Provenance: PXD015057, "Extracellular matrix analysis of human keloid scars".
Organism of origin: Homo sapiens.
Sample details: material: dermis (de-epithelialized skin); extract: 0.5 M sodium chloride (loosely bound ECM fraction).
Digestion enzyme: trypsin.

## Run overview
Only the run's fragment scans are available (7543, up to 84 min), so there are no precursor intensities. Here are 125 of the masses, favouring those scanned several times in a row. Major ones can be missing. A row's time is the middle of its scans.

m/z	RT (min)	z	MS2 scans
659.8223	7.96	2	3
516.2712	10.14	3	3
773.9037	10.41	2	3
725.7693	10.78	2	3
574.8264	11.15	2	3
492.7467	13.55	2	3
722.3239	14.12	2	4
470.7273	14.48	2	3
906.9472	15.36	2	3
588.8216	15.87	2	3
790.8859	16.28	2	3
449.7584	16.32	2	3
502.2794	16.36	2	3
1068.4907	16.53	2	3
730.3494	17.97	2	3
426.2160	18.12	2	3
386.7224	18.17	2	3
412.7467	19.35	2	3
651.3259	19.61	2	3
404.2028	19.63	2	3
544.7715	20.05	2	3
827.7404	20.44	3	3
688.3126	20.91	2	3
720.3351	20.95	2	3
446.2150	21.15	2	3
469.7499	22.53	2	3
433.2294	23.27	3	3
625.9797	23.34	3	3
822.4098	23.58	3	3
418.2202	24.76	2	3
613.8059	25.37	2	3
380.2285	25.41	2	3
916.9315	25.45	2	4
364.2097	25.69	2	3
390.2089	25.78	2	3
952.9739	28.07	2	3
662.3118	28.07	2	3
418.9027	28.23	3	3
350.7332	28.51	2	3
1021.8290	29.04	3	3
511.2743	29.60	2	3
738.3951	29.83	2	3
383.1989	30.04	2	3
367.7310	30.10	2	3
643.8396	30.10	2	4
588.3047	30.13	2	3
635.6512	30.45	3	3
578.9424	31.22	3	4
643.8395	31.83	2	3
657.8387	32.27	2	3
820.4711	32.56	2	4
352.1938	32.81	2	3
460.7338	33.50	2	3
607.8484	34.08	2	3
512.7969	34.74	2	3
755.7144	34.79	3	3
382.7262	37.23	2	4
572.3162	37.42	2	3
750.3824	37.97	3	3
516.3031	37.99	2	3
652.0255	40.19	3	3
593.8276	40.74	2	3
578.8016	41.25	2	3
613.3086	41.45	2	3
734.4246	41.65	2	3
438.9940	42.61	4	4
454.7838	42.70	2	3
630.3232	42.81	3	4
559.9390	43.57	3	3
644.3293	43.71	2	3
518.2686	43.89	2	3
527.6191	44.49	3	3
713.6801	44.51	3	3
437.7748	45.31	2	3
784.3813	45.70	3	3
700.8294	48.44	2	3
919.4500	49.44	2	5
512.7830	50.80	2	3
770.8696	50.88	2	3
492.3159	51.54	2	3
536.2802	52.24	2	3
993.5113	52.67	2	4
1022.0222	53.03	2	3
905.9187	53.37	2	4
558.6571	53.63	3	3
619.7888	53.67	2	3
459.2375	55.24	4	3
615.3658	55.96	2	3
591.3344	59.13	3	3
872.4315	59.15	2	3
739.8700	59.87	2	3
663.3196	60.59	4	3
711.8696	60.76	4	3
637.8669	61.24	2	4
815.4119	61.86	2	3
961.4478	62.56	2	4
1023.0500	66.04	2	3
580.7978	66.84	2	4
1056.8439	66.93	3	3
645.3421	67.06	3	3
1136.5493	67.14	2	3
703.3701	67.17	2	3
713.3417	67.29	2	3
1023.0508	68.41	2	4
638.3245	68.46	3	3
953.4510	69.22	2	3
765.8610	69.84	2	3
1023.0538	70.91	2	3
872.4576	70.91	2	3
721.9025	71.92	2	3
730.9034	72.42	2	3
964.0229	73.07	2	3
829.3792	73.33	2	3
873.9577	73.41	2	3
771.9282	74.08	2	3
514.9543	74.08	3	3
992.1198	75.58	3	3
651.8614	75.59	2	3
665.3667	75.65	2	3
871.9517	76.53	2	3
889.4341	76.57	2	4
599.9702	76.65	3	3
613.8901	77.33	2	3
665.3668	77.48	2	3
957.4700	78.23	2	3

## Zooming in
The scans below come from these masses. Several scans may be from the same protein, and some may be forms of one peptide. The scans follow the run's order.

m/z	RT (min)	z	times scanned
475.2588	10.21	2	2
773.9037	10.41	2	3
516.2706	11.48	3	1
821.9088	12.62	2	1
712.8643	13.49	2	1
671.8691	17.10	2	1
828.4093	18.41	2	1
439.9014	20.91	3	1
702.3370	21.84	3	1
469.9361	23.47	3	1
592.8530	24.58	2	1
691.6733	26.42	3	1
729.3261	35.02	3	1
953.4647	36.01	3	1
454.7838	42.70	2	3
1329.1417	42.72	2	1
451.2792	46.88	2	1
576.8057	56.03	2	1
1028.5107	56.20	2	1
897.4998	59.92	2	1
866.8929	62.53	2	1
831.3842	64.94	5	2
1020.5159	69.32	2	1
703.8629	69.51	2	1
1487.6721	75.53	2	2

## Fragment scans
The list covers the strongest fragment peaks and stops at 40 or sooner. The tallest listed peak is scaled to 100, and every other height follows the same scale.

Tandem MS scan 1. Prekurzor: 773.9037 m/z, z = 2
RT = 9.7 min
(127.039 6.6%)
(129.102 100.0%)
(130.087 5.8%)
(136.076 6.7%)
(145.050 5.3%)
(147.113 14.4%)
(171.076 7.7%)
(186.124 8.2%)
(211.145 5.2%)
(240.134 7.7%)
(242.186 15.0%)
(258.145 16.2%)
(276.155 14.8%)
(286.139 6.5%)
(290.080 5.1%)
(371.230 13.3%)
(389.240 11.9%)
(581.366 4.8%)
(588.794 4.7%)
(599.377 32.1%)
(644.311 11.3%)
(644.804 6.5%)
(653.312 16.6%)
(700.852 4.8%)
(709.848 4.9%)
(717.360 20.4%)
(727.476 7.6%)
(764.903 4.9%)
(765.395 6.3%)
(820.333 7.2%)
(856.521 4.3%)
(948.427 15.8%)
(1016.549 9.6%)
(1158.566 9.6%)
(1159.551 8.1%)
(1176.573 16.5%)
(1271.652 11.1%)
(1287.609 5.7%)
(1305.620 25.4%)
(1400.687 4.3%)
Leading candidate: LKEC(cam)C(cam)EKPLLEK - 0.99
Assigned peaks: 129.102 y1-H2O+; 130.087 y1-NH3+; 147.113 y1+; 211.145 int. PL; 242.186 b2+; 258.145 y2-H2O+; 276.155 y2+; 290.080 int. EC(cam); 371.230 b3+; 389.240 y3+; 581.366 y5-H2O+; 588.794 y9++; 599.377 y5+; 644.311 y10-H2O++; 644.804 y10-NH3++; 653.312 y10++; 700.852 b11++; 717.360 y11++; 727.476 y6+; 764.903 precursor-H2O++; 765.395 precursor-NH3++; 820.333 b6+; 856.521 y7+; 948.427 b7+; 1016.549 y8+; 1158.566 b9+; 1159.551 y9-NH3+; 1176.573 y9+; 1271.652 b10+; 1287.609 y10-H2O+; 1305.620 y10+; 1400.687 b11+

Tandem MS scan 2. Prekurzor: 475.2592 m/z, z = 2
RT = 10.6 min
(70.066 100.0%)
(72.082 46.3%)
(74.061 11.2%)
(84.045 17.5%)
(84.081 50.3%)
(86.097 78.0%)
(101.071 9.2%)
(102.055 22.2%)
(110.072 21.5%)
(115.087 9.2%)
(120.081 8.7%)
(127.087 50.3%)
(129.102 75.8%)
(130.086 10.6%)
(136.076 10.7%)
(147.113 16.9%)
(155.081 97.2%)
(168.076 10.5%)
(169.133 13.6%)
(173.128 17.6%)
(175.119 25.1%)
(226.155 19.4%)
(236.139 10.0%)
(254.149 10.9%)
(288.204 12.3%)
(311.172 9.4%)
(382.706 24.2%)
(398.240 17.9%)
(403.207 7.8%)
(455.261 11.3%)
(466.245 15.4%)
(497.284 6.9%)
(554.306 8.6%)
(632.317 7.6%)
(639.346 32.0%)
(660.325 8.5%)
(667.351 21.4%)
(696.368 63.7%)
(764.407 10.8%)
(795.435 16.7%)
Leading candidate: GPVGPSGPPGK - 0.99
Assigned peaks: 70.066 imm(P); 72.082 imm(V); 84.081 imm(K-NH3); 127.087 a2+; 129.102 y1-H2O+; 130.086 y1-NH3+; 147.113 y1+; 155.081 b2+; 226.155 a3+; 236.139 b3-H2O+; 254.149 b3+; 311.172 b4+; 398.240 y4+; 455.261 y5+; 639.346 y7+; 696.368 y8+; 795.435 y9+

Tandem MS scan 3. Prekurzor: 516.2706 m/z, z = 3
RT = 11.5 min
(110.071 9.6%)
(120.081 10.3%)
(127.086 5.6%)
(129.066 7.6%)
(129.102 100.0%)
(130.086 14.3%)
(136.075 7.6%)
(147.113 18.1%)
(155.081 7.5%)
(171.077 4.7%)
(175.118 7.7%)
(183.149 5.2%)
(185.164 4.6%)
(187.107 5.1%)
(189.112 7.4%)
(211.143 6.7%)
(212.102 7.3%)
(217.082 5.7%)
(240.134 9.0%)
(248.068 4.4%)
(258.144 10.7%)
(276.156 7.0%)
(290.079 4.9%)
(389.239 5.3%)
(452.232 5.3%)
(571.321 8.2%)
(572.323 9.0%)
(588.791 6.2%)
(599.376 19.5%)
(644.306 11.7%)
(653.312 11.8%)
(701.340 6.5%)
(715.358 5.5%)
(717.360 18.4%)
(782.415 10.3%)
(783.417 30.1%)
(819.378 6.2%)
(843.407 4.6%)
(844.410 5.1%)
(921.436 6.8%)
The same neutral mass as scan 1, in a different charge state, but 2 min later. Shared peaks include scan 1's y1+, y2+, y3+, y5+, y9++, y10++ and y11++.
Leading candidate: LKEC(cam)C(cam)EKPLLEK - 0.99
Assigned peaks: 129.102 y1-H2O+; 130.086 y1-NH3+; 147.113 y1+; 258.144 y2-H2O+; 276.156 y2+; 389.239 y3+; 588.791 y9++; 599.376 y5+; 644.306 y10-H2O++; 653.312 y10++; 717.360 y11++

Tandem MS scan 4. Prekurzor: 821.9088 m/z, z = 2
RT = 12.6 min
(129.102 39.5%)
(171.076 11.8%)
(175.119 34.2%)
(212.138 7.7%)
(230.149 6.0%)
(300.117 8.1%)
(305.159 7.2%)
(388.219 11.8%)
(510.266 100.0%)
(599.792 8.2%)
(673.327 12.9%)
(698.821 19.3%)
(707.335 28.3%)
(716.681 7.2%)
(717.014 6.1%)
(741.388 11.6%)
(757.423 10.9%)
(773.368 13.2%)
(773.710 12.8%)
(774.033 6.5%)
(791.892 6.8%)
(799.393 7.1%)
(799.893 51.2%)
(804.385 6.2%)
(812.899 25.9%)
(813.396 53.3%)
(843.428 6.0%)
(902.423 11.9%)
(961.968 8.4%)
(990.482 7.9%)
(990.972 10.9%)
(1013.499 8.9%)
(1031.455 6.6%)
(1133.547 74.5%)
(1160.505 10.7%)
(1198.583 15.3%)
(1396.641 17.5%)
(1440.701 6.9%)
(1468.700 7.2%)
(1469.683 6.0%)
Leading candidate: TKPREEQFN(deam)STFR picked at isotope +2 - 0.60
Assigned peaks: 175.119 y1+; 212.138 b2-H2O+; 230.149 b2+; 305.159 y2-NH3+; 510.266 y4+; 741.388 b6+

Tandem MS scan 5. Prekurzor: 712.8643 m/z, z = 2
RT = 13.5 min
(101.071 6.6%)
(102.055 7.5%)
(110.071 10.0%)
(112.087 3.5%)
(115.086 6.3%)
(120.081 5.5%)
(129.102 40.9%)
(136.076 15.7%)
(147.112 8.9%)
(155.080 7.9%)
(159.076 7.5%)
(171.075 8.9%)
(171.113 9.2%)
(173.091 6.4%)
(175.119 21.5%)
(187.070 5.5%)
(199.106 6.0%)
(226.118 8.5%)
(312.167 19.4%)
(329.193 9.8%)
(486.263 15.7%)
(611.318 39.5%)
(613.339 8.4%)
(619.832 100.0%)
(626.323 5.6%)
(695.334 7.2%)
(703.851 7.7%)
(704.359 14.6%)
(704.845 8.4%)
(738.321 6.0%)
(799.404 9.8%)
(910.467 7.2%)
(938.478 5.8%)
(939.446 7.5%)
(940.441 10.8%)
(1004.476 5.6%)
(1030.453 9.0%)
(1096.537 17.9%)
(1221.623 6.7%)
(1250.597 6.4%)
Leading candidate: GEP(ox)GLRGEIGNPGR - 0.40
Assigned peaks: 102.055 imm(E); 112.087 imm(R-NH3); 155.080 int. PG; 159.076 a2+; 171.075 int. P(ox)G; 171.113 int. GL; 175.119 y1+; 187.070 b2+; 312.167 y3-NH3+; 329.193 y3+; 611.318 y12-NH3++; 613.339 y6+; 619.832 y12++; 626.323 b6+; 703.851 precursor-H2O++; 704.359 precursor-NH3++; 799.404 y8+; 938.478 y9-NH3+; 1096.537 b11+; 1221.623 y12-NH3+; 1250.597 b13+

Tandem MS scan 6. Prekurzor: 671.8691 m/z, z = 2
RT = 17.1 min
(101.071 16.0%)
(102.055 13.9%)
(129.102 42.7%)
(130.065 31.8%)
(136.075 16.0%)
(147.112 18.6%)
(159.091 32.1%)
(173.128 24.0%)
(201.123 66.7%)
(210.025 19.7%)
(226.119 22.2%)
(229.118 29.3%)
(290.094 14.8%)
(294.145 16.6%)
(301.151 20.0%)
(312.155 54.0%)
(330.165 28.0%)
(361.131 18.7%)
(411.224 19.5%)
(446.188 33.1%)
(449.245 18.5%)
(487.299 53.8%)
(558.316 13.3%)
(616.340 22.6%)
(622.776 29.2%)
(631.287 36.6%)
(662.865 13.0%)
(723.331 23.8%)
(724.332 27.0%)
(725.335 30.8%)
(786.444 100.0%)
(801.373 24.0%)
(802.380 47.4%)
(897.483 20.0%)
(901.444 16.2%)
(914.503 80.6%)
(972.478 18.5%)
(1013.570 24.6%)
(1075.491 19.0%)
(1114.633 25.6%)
Leading candidate: EVTVQGLEPSRK - 0.99
Assigned peaks: 101.071 imm(Q); 102.055 a1+; 129.102 y1-H2O+; 147.112 y1+; 201.123 a2+; 229.118 b2+; 312.155 b3-H2O+; 330.165 b3+; 411.224 b4-H2O+; 449.245 y8-NH3++; 487.299 y4+; 616.340 y5+; 662.865 precursor-H2O++; 786.444 y7+; 897.483 y8-NH3+; 914.503 y8+; 1013.570 y9+

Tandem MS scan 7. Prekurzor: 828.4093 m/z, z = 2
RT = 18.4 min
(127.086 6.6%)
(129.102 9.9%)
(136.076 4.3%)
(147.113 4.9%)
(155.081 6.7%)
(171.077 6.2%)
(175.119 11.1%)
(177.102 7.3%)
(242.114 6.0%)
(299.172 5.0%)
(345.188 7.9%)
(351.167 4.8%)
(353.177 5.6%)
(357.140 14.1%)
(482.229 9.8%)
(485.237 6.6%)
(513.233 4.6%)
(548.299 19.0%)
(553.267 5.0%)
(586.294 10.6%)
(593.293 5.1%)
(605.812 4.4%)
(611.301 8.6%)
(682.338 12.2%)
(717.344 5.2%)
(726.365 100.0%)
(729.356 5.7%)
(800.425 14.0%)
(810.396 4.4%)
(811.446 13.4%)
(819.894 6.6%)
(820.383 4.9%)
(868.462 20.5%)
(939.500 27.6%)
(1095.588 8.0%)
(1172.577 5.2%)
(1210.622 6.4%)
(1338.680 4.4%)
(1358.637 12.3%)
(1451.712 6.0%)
Leading candidate: GFP(ox)GADGVAGPKGPAGER - 0.90
Assigned peaks: 127.086 int. GP-CO; 155.081 int. GP; 171.077 int. P(ox)G; 175.119 y1+; 177.102 a2+; 242.114 int. P(ox)GA; 357.140 int. P(ox)GAD; 513.233 int. P(ox)GADGV; 548.299 y12++; 586.294 y6+; 605.812 y13++; 726.365 y16++; 811.446 y8+; 819.894 precursor-NH3++; 868.462 y9+; 939.500 y10+; 1095.588 y12+; 1210.622 y13+; 1338.680 y15+; 1451.712 y16+

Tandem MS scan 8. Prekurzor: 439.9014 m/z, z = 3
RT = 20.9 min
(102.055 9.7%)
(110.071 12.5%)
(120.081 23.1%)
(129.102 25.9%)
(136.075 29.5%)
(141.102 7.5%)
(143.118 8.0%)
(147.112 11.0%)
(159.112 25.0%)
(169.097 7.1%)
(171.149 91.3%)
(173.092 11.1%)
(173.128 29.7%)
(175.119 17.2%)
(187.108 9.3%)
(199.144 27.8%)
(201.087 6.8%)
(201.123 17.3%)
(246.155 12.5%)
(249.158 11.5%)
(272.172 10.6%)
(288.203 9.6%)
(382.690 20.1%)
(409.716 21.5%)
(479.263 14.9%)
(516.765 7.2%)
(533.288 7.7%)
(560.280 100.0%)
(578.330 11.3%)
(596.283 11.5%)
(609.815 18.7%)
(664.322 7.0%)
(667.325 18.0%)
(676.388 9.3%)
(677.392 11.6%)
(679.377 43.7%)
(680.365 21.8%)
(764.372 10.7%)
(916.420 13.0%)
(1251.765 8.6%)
Leading candidate: VVSVDENFRPR - 0.99
Assigned peaks: 102.055 imm(E); 120.081 imm(F); 159.112 int. VS-CO; 169.097 int. VS-H2O; 171.149 a2+; 175.119 y1+; 187.108 int. VS; 199.144 b2+; 272.172 y2+; 409.716 y6++; 516.765 y8++; 560.280 y9++; 609.815 y10++; 916.420 y7-NH3+

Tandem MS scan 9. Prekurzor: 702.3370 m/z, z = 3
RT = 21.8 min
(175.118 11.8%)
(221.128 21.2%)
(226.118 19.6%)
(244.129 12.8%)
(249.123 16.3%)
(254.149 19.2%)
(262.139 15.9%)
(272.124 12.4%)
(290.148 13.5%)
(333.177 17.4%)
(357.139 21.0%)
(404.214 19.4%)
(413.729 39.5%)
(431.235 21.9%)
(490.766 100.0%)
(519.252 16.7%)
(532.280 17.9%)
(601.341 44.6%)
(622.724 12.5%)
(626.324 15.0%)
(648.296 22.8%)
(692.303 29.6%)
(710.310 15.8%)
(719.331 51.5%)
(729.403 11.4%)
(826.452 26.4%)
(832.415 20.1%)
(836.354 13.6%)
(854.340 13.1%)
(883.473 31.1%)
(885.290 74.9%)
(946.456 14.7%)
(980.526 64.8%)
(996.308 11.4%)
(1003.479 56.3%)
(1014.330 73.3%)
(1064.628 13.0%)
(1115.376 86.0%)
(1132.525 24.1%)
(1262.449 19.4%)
Leading candidate: GSP(ox)GADGPAGAP(ox)GTPGPQGIAGQR - 0.25
Assigned peaks: 175.118 y1+; 226.118 int. GPA; 272.124 int. P(ox)GT; 357.139 int. P(ox)GAD; 413.729 y8++; 431.235 y4+; 490.766 y10++; 532.280 y11-H2O++; 601.341 y6+; 626.324 y13++; 729.403 y7+; 826.452 y8+; 836.354 b11-H2O+; 883.473 y9+; 980.526 y10+

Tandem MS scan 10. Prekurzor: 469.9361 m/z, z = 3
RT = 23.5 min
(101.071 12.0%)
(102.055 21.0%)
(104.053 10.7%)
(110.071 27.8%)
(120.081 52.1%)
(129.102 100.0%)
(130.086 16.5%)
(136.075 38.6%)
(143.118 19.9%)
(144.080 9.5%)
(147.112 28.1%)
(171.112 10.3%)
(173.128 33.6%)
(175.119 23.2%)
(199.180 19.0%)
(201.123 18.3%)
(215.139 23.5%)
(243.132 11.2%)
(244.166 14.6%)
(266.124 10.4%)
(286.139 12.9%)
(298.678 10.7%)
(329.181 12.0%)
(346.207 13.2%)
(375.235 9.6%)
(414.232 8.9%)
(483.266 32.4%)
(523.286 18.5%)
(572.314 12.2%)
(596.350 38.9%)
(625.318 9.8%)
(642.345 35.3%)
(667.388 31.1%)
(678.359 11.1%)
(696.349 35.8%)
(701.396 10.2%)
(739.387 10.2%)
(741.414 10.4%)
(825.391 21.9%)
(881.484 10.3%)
Leading candidate: KLGDLDVALHQAK - 0.99
Assigned peaks: 101.071 imm(Q); 110.071 imm(H); 129.102 y1-H2O+; 130.086 y1-NH3+; 147.112 y1+; 201.123 y2-NH3+; 286.139 int. LGD; 298.678 y5++; 329.181 y3-NH3+; 346.207 y3+; 414.232 b4+; 483.266 y4+; 523.286 b10-NH3++; 596.350 y5+; 625.318 b6-NH3+; 642.345 b6+; 667.388 y6+; 741.414 b7+; 881.484 y8+

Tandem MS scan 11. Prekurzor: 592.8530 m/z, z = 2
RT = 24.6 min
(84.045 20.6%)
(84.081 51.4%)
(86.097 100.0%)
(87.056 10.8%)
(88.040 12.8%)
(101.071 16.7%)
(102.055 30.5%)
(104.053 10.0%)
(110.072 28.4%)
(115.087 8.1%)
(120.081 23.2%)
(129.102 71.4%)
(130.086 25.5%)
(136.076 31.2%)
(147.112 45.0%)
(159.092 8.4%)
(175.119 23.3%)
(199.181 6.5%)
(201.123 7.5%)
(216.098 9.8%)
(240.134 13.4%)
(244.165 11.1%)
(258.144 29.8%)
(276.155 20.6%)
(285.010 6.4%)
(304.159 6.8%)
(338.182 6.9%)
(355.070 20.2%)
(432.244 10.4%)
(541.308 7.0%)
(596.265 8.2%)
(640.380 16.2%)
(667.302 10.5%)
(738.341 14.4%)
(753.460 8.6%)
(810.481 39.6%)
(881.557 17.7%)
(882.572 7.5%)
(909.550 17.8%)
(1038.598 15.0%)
Leading candidate: GRDIVVLGVEK - 0.99
Assigned peaks: 84.045 imm(E-H2O); 84.081 imm(K-NH3); 86.097 imm(L/I); 88.040 imm(D); 102.055 imm(E); 129.102 y1-H2O+; 130.086 y1-NH3+; 147.112 y1+; 258.144 y2-H2O+; 276.155 y2+; 432.244 y4+; 541.308 b5+; 640.380 b6+; 753.460 b7+; 810.481 b8+; 881.557 a9+; 909.550 b9+; 1038.598 b10+

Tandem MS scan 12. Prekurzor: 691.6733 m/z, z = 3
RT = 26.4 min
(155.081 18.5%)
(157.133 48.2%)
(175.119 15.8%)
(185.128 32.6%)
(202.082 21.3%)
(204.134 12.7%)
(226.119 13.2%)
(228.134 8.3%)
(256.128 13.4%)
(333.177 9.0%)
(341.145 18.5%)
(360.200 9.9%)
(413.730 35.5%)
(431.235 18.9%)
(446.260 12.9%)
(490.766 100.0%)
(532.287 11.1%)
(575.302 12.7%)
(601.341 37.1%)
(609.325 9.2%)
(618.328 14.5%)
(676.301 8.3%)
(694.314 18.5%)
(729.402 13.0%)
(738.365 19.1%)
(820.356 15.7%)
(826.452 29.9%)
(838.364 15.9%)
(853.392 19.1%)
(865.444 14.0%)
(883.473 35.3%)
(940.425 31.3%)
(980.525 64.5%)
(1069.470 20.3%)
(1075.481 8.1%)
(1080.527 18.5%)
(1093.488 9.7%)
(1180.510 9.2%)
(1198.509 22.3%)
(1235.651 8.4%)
Leading candidate: GSPGADGPAGAPGTPGPQGIAGQR - 0.90
Assigned peaks: 155.081 int. PG; 157.133 int. IA-CO; 175.119 y1+; 185.128 int. IA; 226.119 int. PQ; 256.128 int. PGT; 341.145 int. PGAD; 360.200 y3+; 413.730 y8++; 431.235 y4+; 490.766 y10++; 532.287 y11-H2O++; 601.341 y6+; 609.325 y13-H2O++; 618.328 y13++; 729.402 y7+; 820.356 b11-H2O+; 826.452 y8+; 838.364 b11+; 883.473 y9+; 980.525 y10+; 1075.481 b14-H2O+; 1093.488 b14+; 1235.651 y13+

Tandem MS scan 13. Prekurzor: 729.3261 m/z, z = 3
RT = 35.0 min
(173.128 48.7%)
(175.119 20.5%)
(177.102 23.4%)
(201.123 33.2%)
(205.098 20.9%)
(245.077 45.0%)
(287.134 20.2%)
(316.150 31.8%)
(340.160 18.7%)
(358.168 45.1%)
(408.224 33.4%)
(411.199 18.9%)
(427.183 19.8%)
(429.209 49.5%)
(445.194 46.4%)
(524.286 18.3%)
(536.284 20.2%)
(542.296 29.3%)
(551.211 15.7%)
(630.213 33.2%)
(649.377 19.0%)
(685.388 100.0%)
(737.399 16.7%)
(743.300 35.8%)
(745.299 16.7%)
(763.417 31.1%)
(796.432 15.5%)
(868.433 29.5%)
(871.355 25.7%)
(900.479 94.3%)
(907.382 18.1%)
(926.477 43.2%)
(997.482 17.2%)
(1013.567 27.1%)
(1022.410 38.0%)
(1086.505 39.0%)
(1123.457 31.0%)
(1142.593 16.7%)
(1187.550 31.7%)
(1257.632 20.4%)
Leading candidate: NHTC(cam)N(deam)LQQTC(cam)YNLQGGFK picked at isotope +2 - 0.30; else N(deam)HTC(cam)NLQQTC(cam)YNLQGGFK picked at isotope +2 - 0.30; else NHTC(cam)NLQ(deam)QTC(cam)YNLQGGFK picked at isotope +2 - 0.15; else NHTC(cam)NLQQ(deam)TC(cam)YNLQGGFK picked at isotope +2 - 0.10
Assigned peaks (best match): 408.224 y4+; 536.284 y5+; 649.377 y6+; 763.417 y7+; 926.477 y8+; 1086.505 y9+; 1187.550 y10+

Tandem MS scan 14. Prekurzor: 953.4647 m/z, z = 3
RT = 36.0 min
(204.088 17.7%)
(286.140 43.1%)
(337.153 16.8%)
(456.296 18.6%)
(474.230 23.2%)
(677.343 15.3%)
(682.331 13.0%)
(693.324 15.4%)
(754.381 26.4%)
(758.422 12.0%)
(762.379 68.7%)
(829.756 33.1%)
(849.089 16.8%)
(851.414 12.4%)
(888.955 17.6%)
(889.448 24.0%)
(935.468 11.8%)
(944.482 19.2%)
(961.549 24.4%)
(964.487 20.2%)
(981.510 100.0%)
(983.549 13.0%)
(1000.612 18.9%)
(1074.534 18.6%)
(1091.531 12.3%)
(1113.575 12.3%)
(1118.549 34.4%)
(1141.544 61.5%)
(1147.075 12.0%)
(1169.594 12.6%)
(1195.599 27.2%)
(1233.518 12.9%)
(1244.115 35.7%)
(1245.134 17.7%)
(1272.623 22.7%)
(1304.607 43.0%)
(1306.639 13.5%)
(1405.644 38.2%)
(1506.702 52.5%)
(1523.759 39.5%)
Leading candidate: GEQGPPGPP(ox)GFQGLP(ox)GPSGPAGEVGKP(ox)GER - 0.35
Assigned peaks: 286.140 int. GEV; 474.230 y4+; 677.343 y14++; 758.422 y7+; 762.379 y16++; 944.482 y9+; 1118.549 y23++; 1147.075 y24++; 1169.594 y12+; 1195.599 y25++; 1244.115 y26++; 1272.623 y27++; 1506.702 y16-NH3+; 1523.759 y16+

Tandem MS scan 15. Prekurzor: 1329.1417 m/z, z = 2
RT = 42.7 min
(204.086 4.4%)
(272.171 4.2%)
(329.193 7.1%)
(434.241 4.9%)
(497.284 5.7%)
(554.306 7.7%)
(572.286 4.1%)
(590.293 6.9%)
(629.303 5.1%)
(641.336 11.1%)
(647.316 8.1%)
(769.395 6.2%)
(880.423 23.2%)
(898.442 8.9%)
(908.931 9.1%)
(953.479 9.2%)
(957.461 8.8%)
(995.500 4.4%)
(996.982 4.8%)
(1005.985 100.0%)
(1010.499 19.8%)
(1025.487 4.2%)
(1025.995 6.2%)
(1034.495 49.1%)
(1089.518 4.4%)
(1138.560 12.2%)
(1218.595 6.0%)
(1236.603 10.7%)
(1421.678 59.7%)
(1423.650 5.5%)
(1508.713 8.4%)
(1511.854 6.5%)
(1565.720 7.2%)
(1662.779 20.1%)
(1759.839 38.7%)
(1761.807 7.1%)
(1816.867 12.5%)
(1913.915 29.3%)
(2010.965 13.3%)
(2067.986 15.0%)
Leading candidate: GFSGLQGPPGPPGSPGEQGPSGASGPAGPR - 0.99
Assigned peaks: 272.171 y2+; 329.193 y3+; 497.284 y5+; 554.306 y6+; 572.286 b6-H2O+; 590.293 b6+; 629.303 b7-H2O+; 641.336 y7+; 647.316 b7+; 769.395 y9+; 880.423 y20++; 898.442 b10+; 908.931 y21++; 953.479 y11+; 957.461 y22++; 995.500 b11+; 996.982 y23-H2O++; 1005.985 y23++; 1010.499 y12+; 1025.487 y24-H2O++; 1025.995 y24-H2O++ iso1; 1034.495 y24++; 1089.518 y25-H2O++; 1138.560 y13+; 1218.595 b14-H2O+; 1236.603 b14+; 1421.678 y16+; 1508.713 y17+; 1565.720 y18+; 1662.779 y19+; 1759.839 y20+; 1816.867 y21+; 1913.915 y22+; 2010.965 y23+; 2067.986 y24+

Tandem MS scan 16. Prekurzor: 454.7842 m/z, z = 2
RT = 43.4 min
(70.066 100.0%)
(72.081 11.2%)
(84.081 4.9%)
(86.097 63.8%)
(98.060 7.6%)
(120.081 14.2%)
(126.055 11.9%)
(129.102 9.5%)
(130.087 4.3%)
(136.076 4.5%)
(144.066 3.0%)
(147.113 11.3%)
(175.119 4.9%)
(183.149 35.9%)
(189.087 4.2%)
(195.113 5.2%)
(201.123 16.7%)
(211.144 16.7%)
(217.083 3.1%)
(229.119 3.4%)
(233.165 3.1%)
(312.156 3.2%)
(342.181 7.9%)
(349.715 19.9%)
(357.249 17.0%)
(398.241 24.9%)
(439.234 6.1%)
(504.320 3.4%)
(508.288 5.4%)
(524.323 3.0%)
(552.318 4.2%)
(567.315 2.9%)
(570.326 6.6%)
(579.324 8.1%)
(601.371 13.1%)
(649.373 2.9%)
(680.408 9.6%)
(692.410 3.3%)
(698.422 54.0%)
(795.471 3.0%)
Leading candidate: LPPPFPLK - 0.99
Assigned peaks: 70.066 imm(P); 84.081 imm(K-NH3); 86.097 imm(L/I); 120.081 imm(F); 129.102 y1-H2O+; 130.087 y1-NH3+; 147.113 y1+; 183.149 a2+; 195.113 int. PP; 211.144 b2+; 342.181 int. PPF; 349.715 y6++; 357.249 y3+; 398.241 y7++; 439.234 int. PPPF; 504.320 y4+; 524.323 a5+; 552.318 b5+; 601.371 y5+; 649.373 b6+; 698.422 y6+; 795.471 y7+

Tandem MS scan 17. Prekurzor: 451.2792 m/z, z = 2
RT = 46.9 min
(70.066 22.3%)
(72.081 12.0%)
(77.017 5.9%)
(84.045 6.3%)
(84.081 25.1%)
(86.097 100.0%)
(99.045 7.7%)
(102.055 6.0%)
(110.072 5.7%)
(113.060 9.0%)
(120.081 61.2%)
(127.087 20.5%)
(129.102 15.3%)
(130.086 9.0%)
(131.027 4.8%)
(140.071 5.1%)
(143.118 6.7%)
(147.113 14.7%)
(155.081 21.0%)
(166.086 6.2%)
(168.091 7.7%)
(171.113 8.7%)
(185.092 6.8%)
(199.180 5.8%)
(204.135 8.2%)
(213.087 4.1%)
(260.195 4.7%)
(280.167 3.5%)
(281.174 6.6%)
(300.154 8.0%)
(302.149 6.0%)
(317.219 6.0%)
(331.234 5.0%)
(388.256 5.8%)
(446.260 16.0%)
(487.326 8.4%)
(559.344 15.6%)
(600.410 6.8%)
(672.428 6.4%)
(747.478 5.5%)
Leading candidate: GPFLVALGK - 0.99
Assigned peaks: 70.066 imm(P); 72.081 imm(V); 84.081 imm(K-NH3); 86.097 imm(L/I); 120.081 imm(F); 127.087 a2+; 129.102 y1-H2O+; 130.086 y1-NH3+; 143.118 int. VA-CO; 147.113 y1+; 155.081 b2+; 171.113 int. VA; 204.135 y2+; 302.149 b3+; 317.219 y3+; 388.256 y4+; 487.326 y5+; 600.410 y6+; 747.478 y7+
Apparently also in the isolation window: ETLLDAIK, charge 2, m/z 451.76; its peaks: 260.195 y2+; 331.234 y3+; 446.260 y4+; 559.344 y5+; 672.428 y6+

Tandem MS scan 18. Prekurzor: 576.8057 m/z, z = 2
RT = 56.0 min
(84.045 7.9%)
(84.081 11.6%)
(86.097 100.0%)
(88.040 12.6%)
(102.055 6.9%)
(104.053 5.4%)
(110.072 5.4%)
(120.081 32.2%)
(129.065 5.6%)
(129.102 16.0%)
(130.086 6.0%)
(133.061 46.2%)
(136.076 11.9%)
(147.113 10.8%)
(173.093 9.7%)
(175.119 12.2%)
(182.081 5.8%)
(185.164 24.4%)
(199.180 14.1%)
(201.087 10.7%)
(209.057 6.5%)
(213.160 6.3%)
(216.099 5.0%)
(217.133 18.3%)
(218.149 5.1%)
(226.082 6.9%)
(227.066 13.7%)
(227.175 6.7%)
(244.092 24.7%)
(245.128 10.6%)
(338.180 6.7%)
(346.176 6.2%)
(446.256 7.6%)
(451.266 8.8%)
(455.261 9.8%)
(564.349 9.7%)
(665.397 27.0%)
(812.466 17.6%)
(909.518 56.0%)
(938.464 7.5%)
Leading candidate: DQPFTILYR - 0.99
Assigned peaks: 84.045 imm(Q-NH3); 86.097 imm(L/I); 88.040 a1+; 120.081 imm(F); 136.076 imm(Y); 175.119 y1+; 199.180 int. IL-CO; 216.099 a2+; 217.133 int. PF-CO; 226.082 b2-H2O+; 227.066 b2-NH3+; 227.175 int. IL; 244.092 b2+; 245.128 int. PF; 338.180 y2+; 346.176 int. PFT; 446.256 y7-H2O++; 451.266 y3+; 455.261 y7++; 564.349 y4+; 665.397 y5+; 812.466 y6+; 909.518 y7+

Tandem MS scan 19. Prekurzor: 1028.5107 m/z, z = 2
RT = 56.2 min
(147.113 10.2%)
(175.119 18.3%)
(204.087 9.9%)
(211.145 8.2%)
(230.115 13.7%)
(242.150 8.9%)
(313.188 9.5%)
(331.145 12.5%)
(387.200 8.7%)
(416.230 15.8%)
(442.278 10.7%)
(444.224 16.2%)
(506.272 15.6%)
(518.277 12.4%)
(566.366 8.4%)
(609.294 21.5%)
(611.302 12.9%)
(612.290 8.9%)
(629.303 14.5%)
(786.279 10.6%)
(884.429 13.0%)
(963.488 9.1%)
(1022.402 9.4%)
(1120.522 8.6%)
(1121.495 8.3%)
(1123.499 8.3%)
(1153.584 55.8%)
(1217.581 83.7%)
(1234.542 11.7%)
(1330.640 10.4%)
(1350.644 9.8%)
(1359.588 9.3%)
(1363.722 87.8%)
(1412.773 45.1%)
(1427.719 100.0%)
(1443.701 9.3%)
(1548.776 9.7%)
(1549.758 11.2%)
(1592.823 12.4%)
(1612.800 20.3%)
Leading candidate: AMAGLGQPLPQEELDAM(ox)IR - 0.90
Assigned peaks: 175.119 y1+; 211.145 int. PL; 242.150 int. AGL; 331.145 b4+; 416.230 a5+; 442.278 y4-CH4SO+; 444.224 b5+; 506.272 y4+; 609.294 y10++; 611.302 b7-H2O+; 612.290 b7-NH3+; 629.303 b7+; 1120.522 y9+; 1153.584 y10-CH4SO+; 1217.581 y10+; 1363.722 y12-CH4SO+; 1427.719 y12+; 1612.800 y14+

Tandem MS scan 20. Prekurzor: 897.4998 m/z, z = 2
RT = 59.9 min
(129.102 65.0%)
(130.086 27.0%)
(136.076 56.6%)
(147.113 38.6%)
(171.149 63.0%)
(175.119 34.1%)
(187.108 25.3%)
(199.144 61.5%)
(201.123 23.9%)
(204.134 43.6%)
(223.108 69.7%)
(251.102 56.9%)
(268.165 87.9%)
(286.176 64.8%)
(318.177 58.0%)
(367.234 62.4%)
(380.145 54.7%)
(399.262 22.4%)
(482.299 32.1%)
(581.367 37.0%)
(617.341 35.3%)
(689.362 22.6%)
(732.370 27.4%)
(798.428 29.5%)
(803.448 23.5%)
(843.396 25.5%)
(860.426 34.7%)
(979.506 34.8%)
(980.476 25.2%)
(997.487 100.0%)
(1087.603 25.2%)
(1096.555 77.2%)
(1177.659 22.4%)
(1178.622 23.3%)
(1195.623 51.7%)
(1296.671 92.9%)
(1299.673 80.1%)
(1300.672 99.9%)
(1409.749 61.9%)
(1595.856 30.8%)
Leading candidate: VVSVLTVVHQDWLNGK - 0.99
Assigned peaks: 129.102 y1-H2O+; 130.086 y1-NH3+; 147.113 y1+; 171.149 a2+; 187.108 y2-NH3+; 199.144 b2+; 201.123 int. TV; 204.134 y2+; 268.165 b3-H2O+; 286.176 b3+; 318.177 y3+; 367.234 b4-H2O+; 399.262 int. VSVL; 581.367 b6-H2O+; 617.341 y5+; 732.370 y6+; 798.428 y14++; 843.396 y7-NH3+; 860.426 y7+; 997.487 y8+; 1096.555 y9+; 1177.659 b11+; 1195.623 y10+; 1296.671 y11+; 1409.749 y12+; 1595.856 y14+

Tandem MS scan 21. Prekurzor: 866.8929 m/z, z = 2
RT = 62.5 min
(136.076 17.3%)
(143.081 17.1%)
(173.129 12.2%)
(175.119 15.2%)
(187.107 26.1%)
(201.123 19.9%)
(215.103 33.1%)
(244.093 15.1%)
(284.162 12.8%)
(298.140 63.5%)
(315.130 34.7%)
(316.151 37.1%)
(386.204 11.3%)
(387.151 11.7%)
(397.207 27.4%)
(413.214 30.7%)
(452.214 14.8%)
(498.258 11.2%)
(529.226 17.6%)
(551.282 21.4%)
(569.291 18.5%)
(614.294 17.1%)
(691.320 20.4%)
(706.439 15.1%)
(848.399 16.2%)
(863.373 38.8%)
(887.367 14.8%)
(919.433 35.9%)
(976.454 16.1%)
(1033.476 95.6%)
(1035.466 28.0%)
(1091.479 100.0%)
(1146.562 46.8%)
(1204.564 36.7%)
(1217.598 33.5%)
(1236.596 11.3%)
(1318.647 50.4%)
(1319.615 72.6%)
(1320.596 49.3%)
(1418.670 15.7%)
Leading candidate: AAGDVDIGDAAYYFER - 0.99
Assigned peaks: 136.076 imm(Y); 143.081 b2+; 175.119 y1+; 244.093 int. AGD; 315.130 b4+; 387.151 int. GDVD; 529.226 b6+; 614.294 y4+; 848.399 y6+; 919.433 y7+; 1091.479 y9+; 1204.564 y10+; 1418.670 y12+

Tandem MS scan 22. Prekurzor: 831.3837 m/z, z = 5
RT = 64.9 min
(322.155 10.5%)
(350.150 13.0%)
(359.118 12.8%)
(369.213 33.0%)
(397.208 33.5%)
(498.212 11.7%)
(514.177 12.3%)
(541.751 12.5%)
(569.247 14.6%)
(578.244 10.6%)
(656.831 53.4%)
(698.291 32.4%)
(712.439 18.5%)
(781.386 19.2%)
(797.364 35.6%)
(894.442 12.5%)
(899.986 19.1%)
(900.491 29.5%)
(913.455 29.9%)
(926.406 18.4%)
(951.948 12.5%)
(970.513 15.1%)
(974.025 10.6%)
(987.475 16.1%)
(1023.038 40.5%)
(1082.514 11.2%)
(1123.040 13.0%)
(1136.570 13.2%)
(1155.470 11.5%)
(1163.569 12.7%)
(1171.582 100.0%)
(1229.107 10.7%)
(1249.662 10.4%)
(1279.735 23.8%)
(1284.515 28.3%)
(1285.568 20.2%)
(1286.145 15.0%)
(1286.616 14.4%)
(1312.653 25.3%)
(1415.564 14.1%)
Leading candidate: SHC(cam)IAEVENDEMPADLPSLAADFVESKDVC(cam)KNYAEAK - 0.90
Assigned peaks: 359.118 int. END; 369.213 int. PSLA; 397.208 int. PADL; 498.212 b4+; 569.247 b5+; 578.244 b10++; 698.291 b6+; 781.386 y21+++; 797.364 b7+; 894.442 y15++; 913.455 y25+++; 926.406 b8+; 951.948 y16++; 987.475 y17++; 1082.514 y9+; 1123.040 y20++; 1155.470 b10+; 1171.582 y21++; 1284.515 b11+; 1312.653 y24-NH3++; 1415.564 b12+

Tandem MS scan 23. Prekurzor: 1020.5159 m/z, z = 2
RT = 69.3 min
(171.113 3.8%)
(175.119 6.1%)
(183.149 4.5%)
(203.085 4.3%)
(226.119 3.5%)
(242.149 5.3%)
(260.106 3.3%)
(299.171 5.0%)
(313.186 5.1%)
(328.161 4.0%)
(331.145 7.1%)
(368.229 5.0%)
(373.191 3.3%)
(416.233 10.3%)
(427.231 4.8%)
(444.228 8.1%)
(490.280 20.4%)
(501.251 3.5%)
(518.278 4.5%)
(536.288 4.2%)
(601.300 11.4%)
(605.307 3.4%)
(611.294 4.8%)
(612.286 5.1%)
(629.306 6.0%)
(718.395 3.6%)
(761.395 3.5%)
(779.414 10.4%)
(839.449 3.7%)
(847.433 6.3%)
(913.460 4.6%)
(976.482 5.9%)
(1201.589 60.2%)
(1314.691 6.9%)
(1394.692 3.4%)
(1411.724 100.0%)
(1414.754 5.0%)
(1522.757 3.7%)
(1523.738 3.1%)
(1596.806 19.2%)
Against scan 19, this peptide measures about 15.99 Da lighter. Shared peaks include that scan's b4+, b5+, b7+ and y1+. Shifted by that mass, divided by the ion's charge: that scan's y4+ to 490.280, y10+ to 1201.589, y10++ to 601.300, y12+ to 1411.724, y14+ to 1596.806.
Leading candidate: AMAGLGQPLPQEELDAMIR - 0.99
Assigned peaks: 171.113 int. GL; 175.119 y1+; 203.085 b2+; 226.119 int. QP; 242.149 int. AGL; 260.106 int. MAG; 299.171 int. LGQ; 331.145 b4+; 373.191 int. MAGL; 416.233 a5+; 444.228 b5+; 490.280 y4+; 501.251 b6+; 601.300 y10++; 605.307 y5+; 611.294 b7-H2O+; 612.286 b7-NH3+; 629.306 b7+; 718.395 y6+; 761.395 y13-H2O++; 839.449 b9+; 847.433 y7+; 976.482 y8+; 1201.589 y10+; 1314.691 y11+; 1394.692 y12-NH3+; 1411.724 y12+; 1522.757 y13-NH3+; 1596.806 y14+

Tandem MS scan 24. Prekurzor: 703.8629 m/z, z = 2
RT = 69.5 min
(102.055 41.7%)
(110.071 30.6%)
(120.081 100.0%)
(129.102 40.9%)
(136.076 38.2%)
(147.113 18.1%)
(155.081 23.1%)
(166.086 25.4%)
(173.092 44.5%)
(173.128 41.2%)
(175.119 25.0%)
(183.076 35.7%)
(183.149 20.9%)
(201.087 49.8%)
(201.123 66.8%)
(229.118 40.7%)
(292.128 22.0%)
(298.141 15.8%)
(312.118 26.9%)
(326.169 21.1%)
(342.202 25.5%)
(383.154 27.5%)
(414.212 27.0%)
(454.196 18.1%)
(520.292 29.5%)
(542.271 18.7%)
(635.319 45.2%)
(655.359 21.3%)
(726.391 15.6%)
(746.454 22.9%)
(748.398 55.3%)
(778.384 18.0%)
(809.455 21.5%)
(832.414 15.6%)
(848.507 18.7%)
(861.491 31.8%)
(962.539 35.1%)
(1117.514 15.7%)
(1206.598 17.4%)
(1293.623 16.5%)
Leading candidate: LSDETLIDIMTR - 0.99
Assigned peaks: 102.055 imm(E); 173.128 a2+; 175.119 y1+; 201.123 b2+; 298.141 b3-H2O+; 342.202 int. LID; 520.292 y4+; 635.319 y5+; 748.398 y6+; 861.491 y7+; 962.539 y8+; 1206.598 y10+; 1293.623 y11+

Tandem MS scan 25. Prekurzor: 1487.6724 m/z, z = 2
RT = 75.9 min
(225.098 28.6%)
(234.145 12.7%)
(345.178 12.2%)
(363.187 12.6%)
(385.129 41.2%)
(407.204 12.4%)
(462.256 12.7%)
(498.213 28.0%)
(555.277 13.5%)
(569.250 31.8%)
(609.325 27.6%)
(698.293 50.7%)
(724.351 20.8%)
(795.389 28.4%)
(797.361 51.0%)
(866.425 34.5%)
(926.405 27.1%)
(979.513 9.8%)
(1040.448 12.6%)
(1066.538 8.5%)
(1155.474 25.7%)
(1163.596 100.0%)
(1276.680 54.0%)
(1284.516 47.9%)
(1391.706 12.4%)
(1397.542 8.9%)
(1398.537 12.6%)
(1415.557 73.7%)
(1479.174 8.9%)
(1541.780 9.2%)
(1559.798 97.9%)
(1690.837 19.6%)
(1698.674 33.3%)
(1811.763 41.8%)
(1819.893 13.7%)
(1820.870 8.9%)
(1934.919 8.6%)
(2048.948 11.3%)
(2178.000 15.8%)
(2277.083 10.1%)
Compared with scan 22, the neutral mass is about 1178.55 Da lighter. Shared peaks include scan 22's b4+, b5+, b6+, b7+, b8+, b10+, b11+ and b12+.
Leading candidate: SHC(cam)IAEVENDEMPADLPSLAADFVESK - 0.99
Assigned peaks: 225.098 b2+; 234.145 y2+; 345.178 y3-H2O+; 363.187 y3+; 385.129 b3+; 462.256 y4+; 498.213 b4+; 555.277 int. PSLAAD; 569.250 b5+; 609.325 y5+; 698.293 b6+; 724.351 y6+; 795.389 y7+; 797.361 b7+; 866.425 y8+; 926.405 b8+; 979.513 y9+; 1040.448 b9+; 1066.538 y10+; 1155.474 b10+; 1163.596 y11+; 1276.680 y12+; 1284.516 b11+; 1391.706 y13+; 1397.542 b12-H2O+; 1398.537 b12-NH3+; 1415.557 b12+; 1479.174 precursor-NH3++; 1541.780 y15-H2O+; 1559.798 y15+; 1690.837 y16+; 1698.674 b15+; 1811.763 b16+; 1819.893 y17+; 1934.919 y18+; 2048.948 y19+; 2178.000 y20+

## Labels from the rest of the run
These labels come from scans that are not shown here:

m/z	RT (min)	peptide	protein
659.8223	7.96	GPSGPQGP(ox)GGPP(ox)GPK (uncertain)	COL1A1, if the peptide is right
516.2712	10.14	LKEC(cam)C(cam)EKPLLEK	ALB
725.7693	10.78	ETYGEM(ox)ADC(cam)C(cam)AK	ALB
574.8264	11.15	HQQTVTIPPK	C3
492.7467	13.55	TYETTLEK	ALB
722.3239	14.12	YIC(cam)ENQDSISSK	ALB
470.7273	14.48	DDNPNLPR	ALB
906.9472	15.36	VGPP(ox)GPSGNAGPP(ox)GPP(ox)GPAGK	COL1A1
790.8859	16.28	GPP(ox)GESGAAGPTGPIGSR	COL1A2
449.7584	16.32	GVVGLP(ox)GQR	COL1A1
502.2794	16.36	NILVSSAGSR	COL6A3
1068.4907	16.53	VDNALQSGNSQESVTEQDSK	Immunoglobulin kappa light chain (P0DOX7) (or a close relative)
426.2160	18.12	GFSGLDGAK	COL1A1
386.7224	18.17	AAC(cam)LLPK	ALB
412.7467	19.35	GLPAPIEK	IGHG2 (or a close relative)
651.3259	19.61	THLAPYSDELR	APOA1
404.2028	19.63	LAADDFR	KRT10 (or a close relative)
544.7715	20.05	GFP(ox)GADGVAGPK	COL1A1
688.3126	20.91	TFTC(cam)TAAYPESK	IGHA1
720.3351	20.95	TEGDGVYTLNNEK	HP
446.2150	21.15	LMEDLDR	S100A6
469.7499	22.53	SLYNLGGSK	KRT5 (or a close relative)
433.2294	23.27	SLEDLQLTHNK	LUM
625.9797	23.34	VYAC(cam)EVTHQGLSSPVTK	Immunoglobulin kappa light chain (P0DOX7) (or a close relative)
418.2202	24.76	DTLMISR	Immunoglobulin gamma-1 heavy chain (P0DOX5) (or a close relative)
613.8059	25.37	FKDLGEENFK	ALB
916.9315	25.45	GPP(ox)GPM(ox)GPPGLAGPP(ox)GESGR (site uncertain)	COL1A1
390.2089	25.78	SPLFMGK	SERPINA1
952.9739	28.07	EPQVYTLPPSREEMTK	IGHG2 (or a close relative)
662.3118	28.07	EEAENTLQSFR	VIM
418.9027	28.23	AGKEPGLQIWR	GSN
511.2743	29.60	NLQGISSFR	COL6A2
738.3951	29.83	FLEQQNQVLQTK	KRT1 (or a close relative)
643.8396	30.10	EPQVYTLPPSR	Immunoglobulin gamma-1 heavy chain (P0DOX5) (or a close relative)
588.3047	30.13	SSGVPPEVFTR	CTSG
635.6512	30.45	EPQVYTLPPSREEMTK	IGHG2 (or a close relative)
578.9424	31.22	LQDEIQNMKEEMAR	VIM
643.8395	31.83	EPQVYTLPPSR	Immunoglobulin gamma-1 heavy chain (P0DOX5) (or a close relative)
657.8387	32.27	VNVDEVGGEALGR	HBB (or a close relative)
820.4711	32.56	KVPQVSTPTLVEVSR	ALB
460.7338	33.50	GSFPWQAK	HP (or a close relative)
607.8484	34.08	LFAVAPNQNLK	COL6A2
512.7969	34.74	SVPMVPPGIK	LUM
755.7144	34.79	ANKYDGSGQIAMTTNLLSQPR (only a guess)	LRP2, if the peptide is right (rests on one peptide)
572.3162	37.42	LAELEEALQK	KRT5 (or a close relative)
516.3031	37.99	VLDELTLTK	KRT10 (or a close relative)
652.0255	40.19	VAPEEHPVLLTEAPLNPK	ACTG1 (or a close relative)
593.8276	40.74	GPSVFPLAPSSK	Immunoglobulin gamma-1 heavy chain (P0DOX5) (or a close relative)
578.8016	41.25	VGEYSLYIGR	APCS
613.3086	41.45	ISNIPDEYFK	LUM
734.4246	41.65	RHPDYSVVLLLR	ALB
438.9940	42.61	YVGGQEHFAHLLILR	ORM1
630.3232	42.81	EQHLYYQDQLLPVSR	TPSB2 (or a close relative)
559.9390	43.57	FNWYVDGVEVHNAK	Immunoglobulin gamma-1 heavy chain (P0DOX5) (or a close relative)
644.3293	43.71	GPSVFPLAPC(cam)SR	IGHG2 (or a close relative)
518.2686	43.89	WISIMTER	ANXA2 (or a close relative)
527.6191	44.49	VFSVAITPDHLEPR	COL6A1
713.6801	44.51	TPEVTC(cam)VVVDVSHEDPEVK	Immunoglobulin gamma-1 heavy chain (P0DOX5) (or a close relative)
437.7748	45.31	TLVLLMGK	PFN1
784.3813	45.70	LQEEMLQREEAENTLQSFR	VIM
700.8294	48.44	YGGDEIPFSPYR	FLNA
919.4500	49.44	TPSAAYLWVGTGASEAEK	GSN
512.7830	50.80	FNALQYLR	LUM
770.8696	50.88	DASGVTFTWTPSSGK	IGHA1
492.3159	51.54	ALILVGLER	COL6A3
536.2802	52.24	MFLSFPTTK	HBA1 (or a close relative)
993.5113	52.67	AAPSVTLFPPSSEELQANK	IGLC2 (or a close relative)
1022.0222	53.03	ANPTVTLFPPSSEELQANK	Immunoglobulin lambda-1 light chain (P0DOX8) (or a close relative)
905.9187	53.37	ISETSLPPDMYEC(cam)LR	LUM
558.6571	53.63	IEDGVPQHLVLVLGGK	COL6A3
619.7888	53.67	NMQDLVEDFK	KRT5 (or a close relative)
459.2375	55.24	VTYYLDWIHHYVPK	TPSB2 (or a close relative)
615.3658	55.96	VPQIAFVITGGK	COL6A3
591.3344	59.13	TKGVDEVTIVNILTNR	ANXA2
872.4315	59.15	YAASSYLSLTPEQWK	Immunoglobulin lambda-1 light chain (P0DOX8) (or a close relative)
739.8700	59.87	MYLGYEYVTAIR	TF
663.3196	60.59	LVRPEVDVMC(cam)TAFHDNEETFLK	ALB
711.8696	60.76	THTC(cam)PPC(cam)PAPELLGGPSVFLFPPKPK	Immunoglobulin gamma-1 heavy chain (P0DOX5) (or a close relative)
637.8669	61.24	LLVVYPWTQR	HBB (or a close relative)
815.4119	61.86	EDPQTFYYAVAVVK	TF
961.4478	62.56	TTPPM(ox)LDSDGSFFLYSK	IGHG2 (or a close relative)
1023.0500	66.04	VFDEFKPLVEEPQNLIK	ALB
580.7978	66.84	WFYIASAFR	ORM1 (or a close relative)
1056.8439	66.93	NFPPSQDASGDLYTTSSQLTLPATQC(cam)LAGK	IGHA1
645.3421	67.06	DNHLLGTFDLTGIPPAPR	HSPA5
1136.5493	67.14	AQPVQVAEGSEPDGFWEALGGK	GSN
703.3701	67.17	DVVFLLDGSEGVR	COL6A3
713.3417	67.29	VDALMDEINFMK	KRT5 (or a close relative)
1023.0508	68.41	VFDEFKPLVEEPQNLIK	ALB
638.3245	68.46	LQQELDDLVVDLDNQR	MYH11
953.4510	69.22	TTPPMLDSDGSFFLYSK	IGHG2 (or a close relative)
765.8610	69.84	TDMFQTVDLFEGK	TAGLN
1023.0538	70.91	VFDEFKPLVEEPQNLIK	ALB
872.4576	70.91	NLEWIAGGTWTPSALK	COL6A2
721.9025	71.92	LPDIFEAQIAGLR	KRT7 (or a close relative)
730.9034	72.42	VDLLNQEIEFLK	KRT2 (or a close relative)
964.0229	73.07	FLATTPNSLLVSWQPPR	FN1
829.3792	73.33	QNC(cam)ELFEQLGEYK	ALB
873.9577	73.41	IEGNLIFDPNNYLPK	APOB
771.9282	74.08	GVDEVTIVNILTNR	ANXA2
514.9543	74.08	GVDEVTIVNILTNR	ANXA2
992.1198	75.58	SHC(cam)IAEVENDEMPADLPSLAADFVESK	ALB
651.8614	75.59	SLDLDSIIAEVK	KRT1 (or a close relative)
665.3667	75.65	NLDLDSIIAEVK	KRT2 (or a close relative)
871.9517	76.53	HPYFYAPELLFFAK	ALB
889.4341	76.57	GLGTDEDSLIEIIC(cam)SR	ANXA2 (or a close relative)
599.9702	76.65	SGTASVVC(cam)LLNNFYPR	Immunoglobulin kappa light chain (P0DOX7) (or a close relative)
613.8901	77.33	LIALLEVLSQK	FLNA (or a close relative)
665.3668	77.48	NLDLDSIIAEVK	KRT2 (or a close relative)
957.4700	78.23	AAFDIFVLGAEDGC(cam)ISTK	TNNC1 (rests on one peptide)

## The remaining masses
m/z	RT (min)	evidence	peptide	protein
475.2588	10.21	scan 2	GPVGPSGPPGK	COL3A1
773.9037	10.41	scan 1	LKEC(cam)C(cam)EKPLLEK	ALB
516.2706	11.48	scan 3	LKEC(cam)C(cam)EKPLLEK	ALB
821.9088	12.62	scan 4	TKPREEQFN(deam)STFR picked at isotope +2 (uncertain)	IGHG2, if the peptide is right
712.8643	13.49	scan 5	GEP(ox)GLRGEIGNPGR (only a guess)	COL1A2, if the peptide is right
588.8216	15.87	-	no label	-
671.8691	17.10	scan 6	EVTVQGLEPSRK	TNXB
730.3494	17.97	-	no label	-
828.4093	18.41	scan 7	GFP(ox)GADGVAGPKGPAGER	COL1A1
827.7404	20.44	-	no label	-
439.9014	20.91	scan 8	VVSVDENFRPR	PZP
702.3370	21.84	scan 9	GSP(ox)GADGPAGAP(ox)GTPGPQGIAGQR (only a guess)	COL1A1, if the peptide is right
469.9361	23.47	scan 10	KLGDLDVALHQAK	KRT79 (or a close relative)
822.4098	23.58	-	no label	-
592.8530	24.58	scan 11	GRDIVVLGVEK	PSMA7
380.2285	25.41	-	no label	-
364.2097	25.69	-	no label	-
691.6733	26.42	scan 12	GSPGADGPAGAPGTPGPQGIAGQR	COL1A1
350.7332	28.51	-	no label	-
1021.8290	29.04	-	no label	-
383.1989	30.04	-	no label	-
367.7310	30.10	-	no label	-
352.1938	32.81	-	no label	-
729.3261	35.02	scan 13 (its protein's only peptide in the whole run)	NHTC(cam)N(deam)LQQTC(cam)YNLQGGFK picked at isotope +2 (uncertain)	FBLN5 (rests on one peptide)
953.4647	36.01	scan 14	GEQGPPGPP(ox)GFQGLP(ox)GPSGPAGEVGKP(ox)GER (only a guess)	COL1A2, if the peptide is right
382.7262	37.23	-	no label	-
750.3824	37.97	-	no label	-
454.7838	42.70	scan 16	LPPPFPLK	TPSB2 (or a close relative)
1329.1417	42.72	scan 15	GFSGLQGPPGPPGSPGEQGPSGASGPAGPR	COL1A1
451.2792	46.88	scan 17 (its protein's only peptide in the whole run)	GPFLVALGK	PDLIM5 (rests on one peptide)
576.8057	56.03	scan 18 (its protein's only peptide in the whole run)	DQPFTILYR	FBLN5 (rests on one peptide)
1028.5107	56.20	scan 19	AMAGLGQPLPQEELDAM(ox)IR	CALML5
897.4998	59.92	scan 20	VVSVLTVVHQDWLNGK	IGHG2
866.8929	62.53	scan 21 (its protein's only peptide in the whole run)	AAGDVDIGDAAYYFER	TACSTD2 (rests on one peptide)
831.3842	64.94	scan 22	SHC(cam)IAEVENDEMPADLPSLAADFVESKDVC(cam)KNYAEAK	ALB
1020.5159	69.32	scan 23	AMAGLGQPLPQEELDAMIR	CALML5
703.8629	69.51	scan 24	LSDETLIDIMTR	HK1
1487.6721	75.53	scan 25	SHC(cam)IAEVENDEMPADLPSLAADFVESK	ALB

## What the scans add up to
- Scans 1, 3, 22 and 25: 3 peptides of Albumin (ALB, P02768). These scans cover residues 299-347 of its 609 residues.
- Scans 7, 12 and 15: 3 peptides of Collagen alpha-1(I) chain (COL1A1, P02452). These scans cover residues 494-511, 935-958 and 1112-1141 of its 1464 residues. Scan 9 may belong here too.
- Scans 13 and 18: 2 peptides of Fibulin-5 (FBLN5, Q9UBX5). These scans cover residues 296-313 and 343-351 of its 448 residues.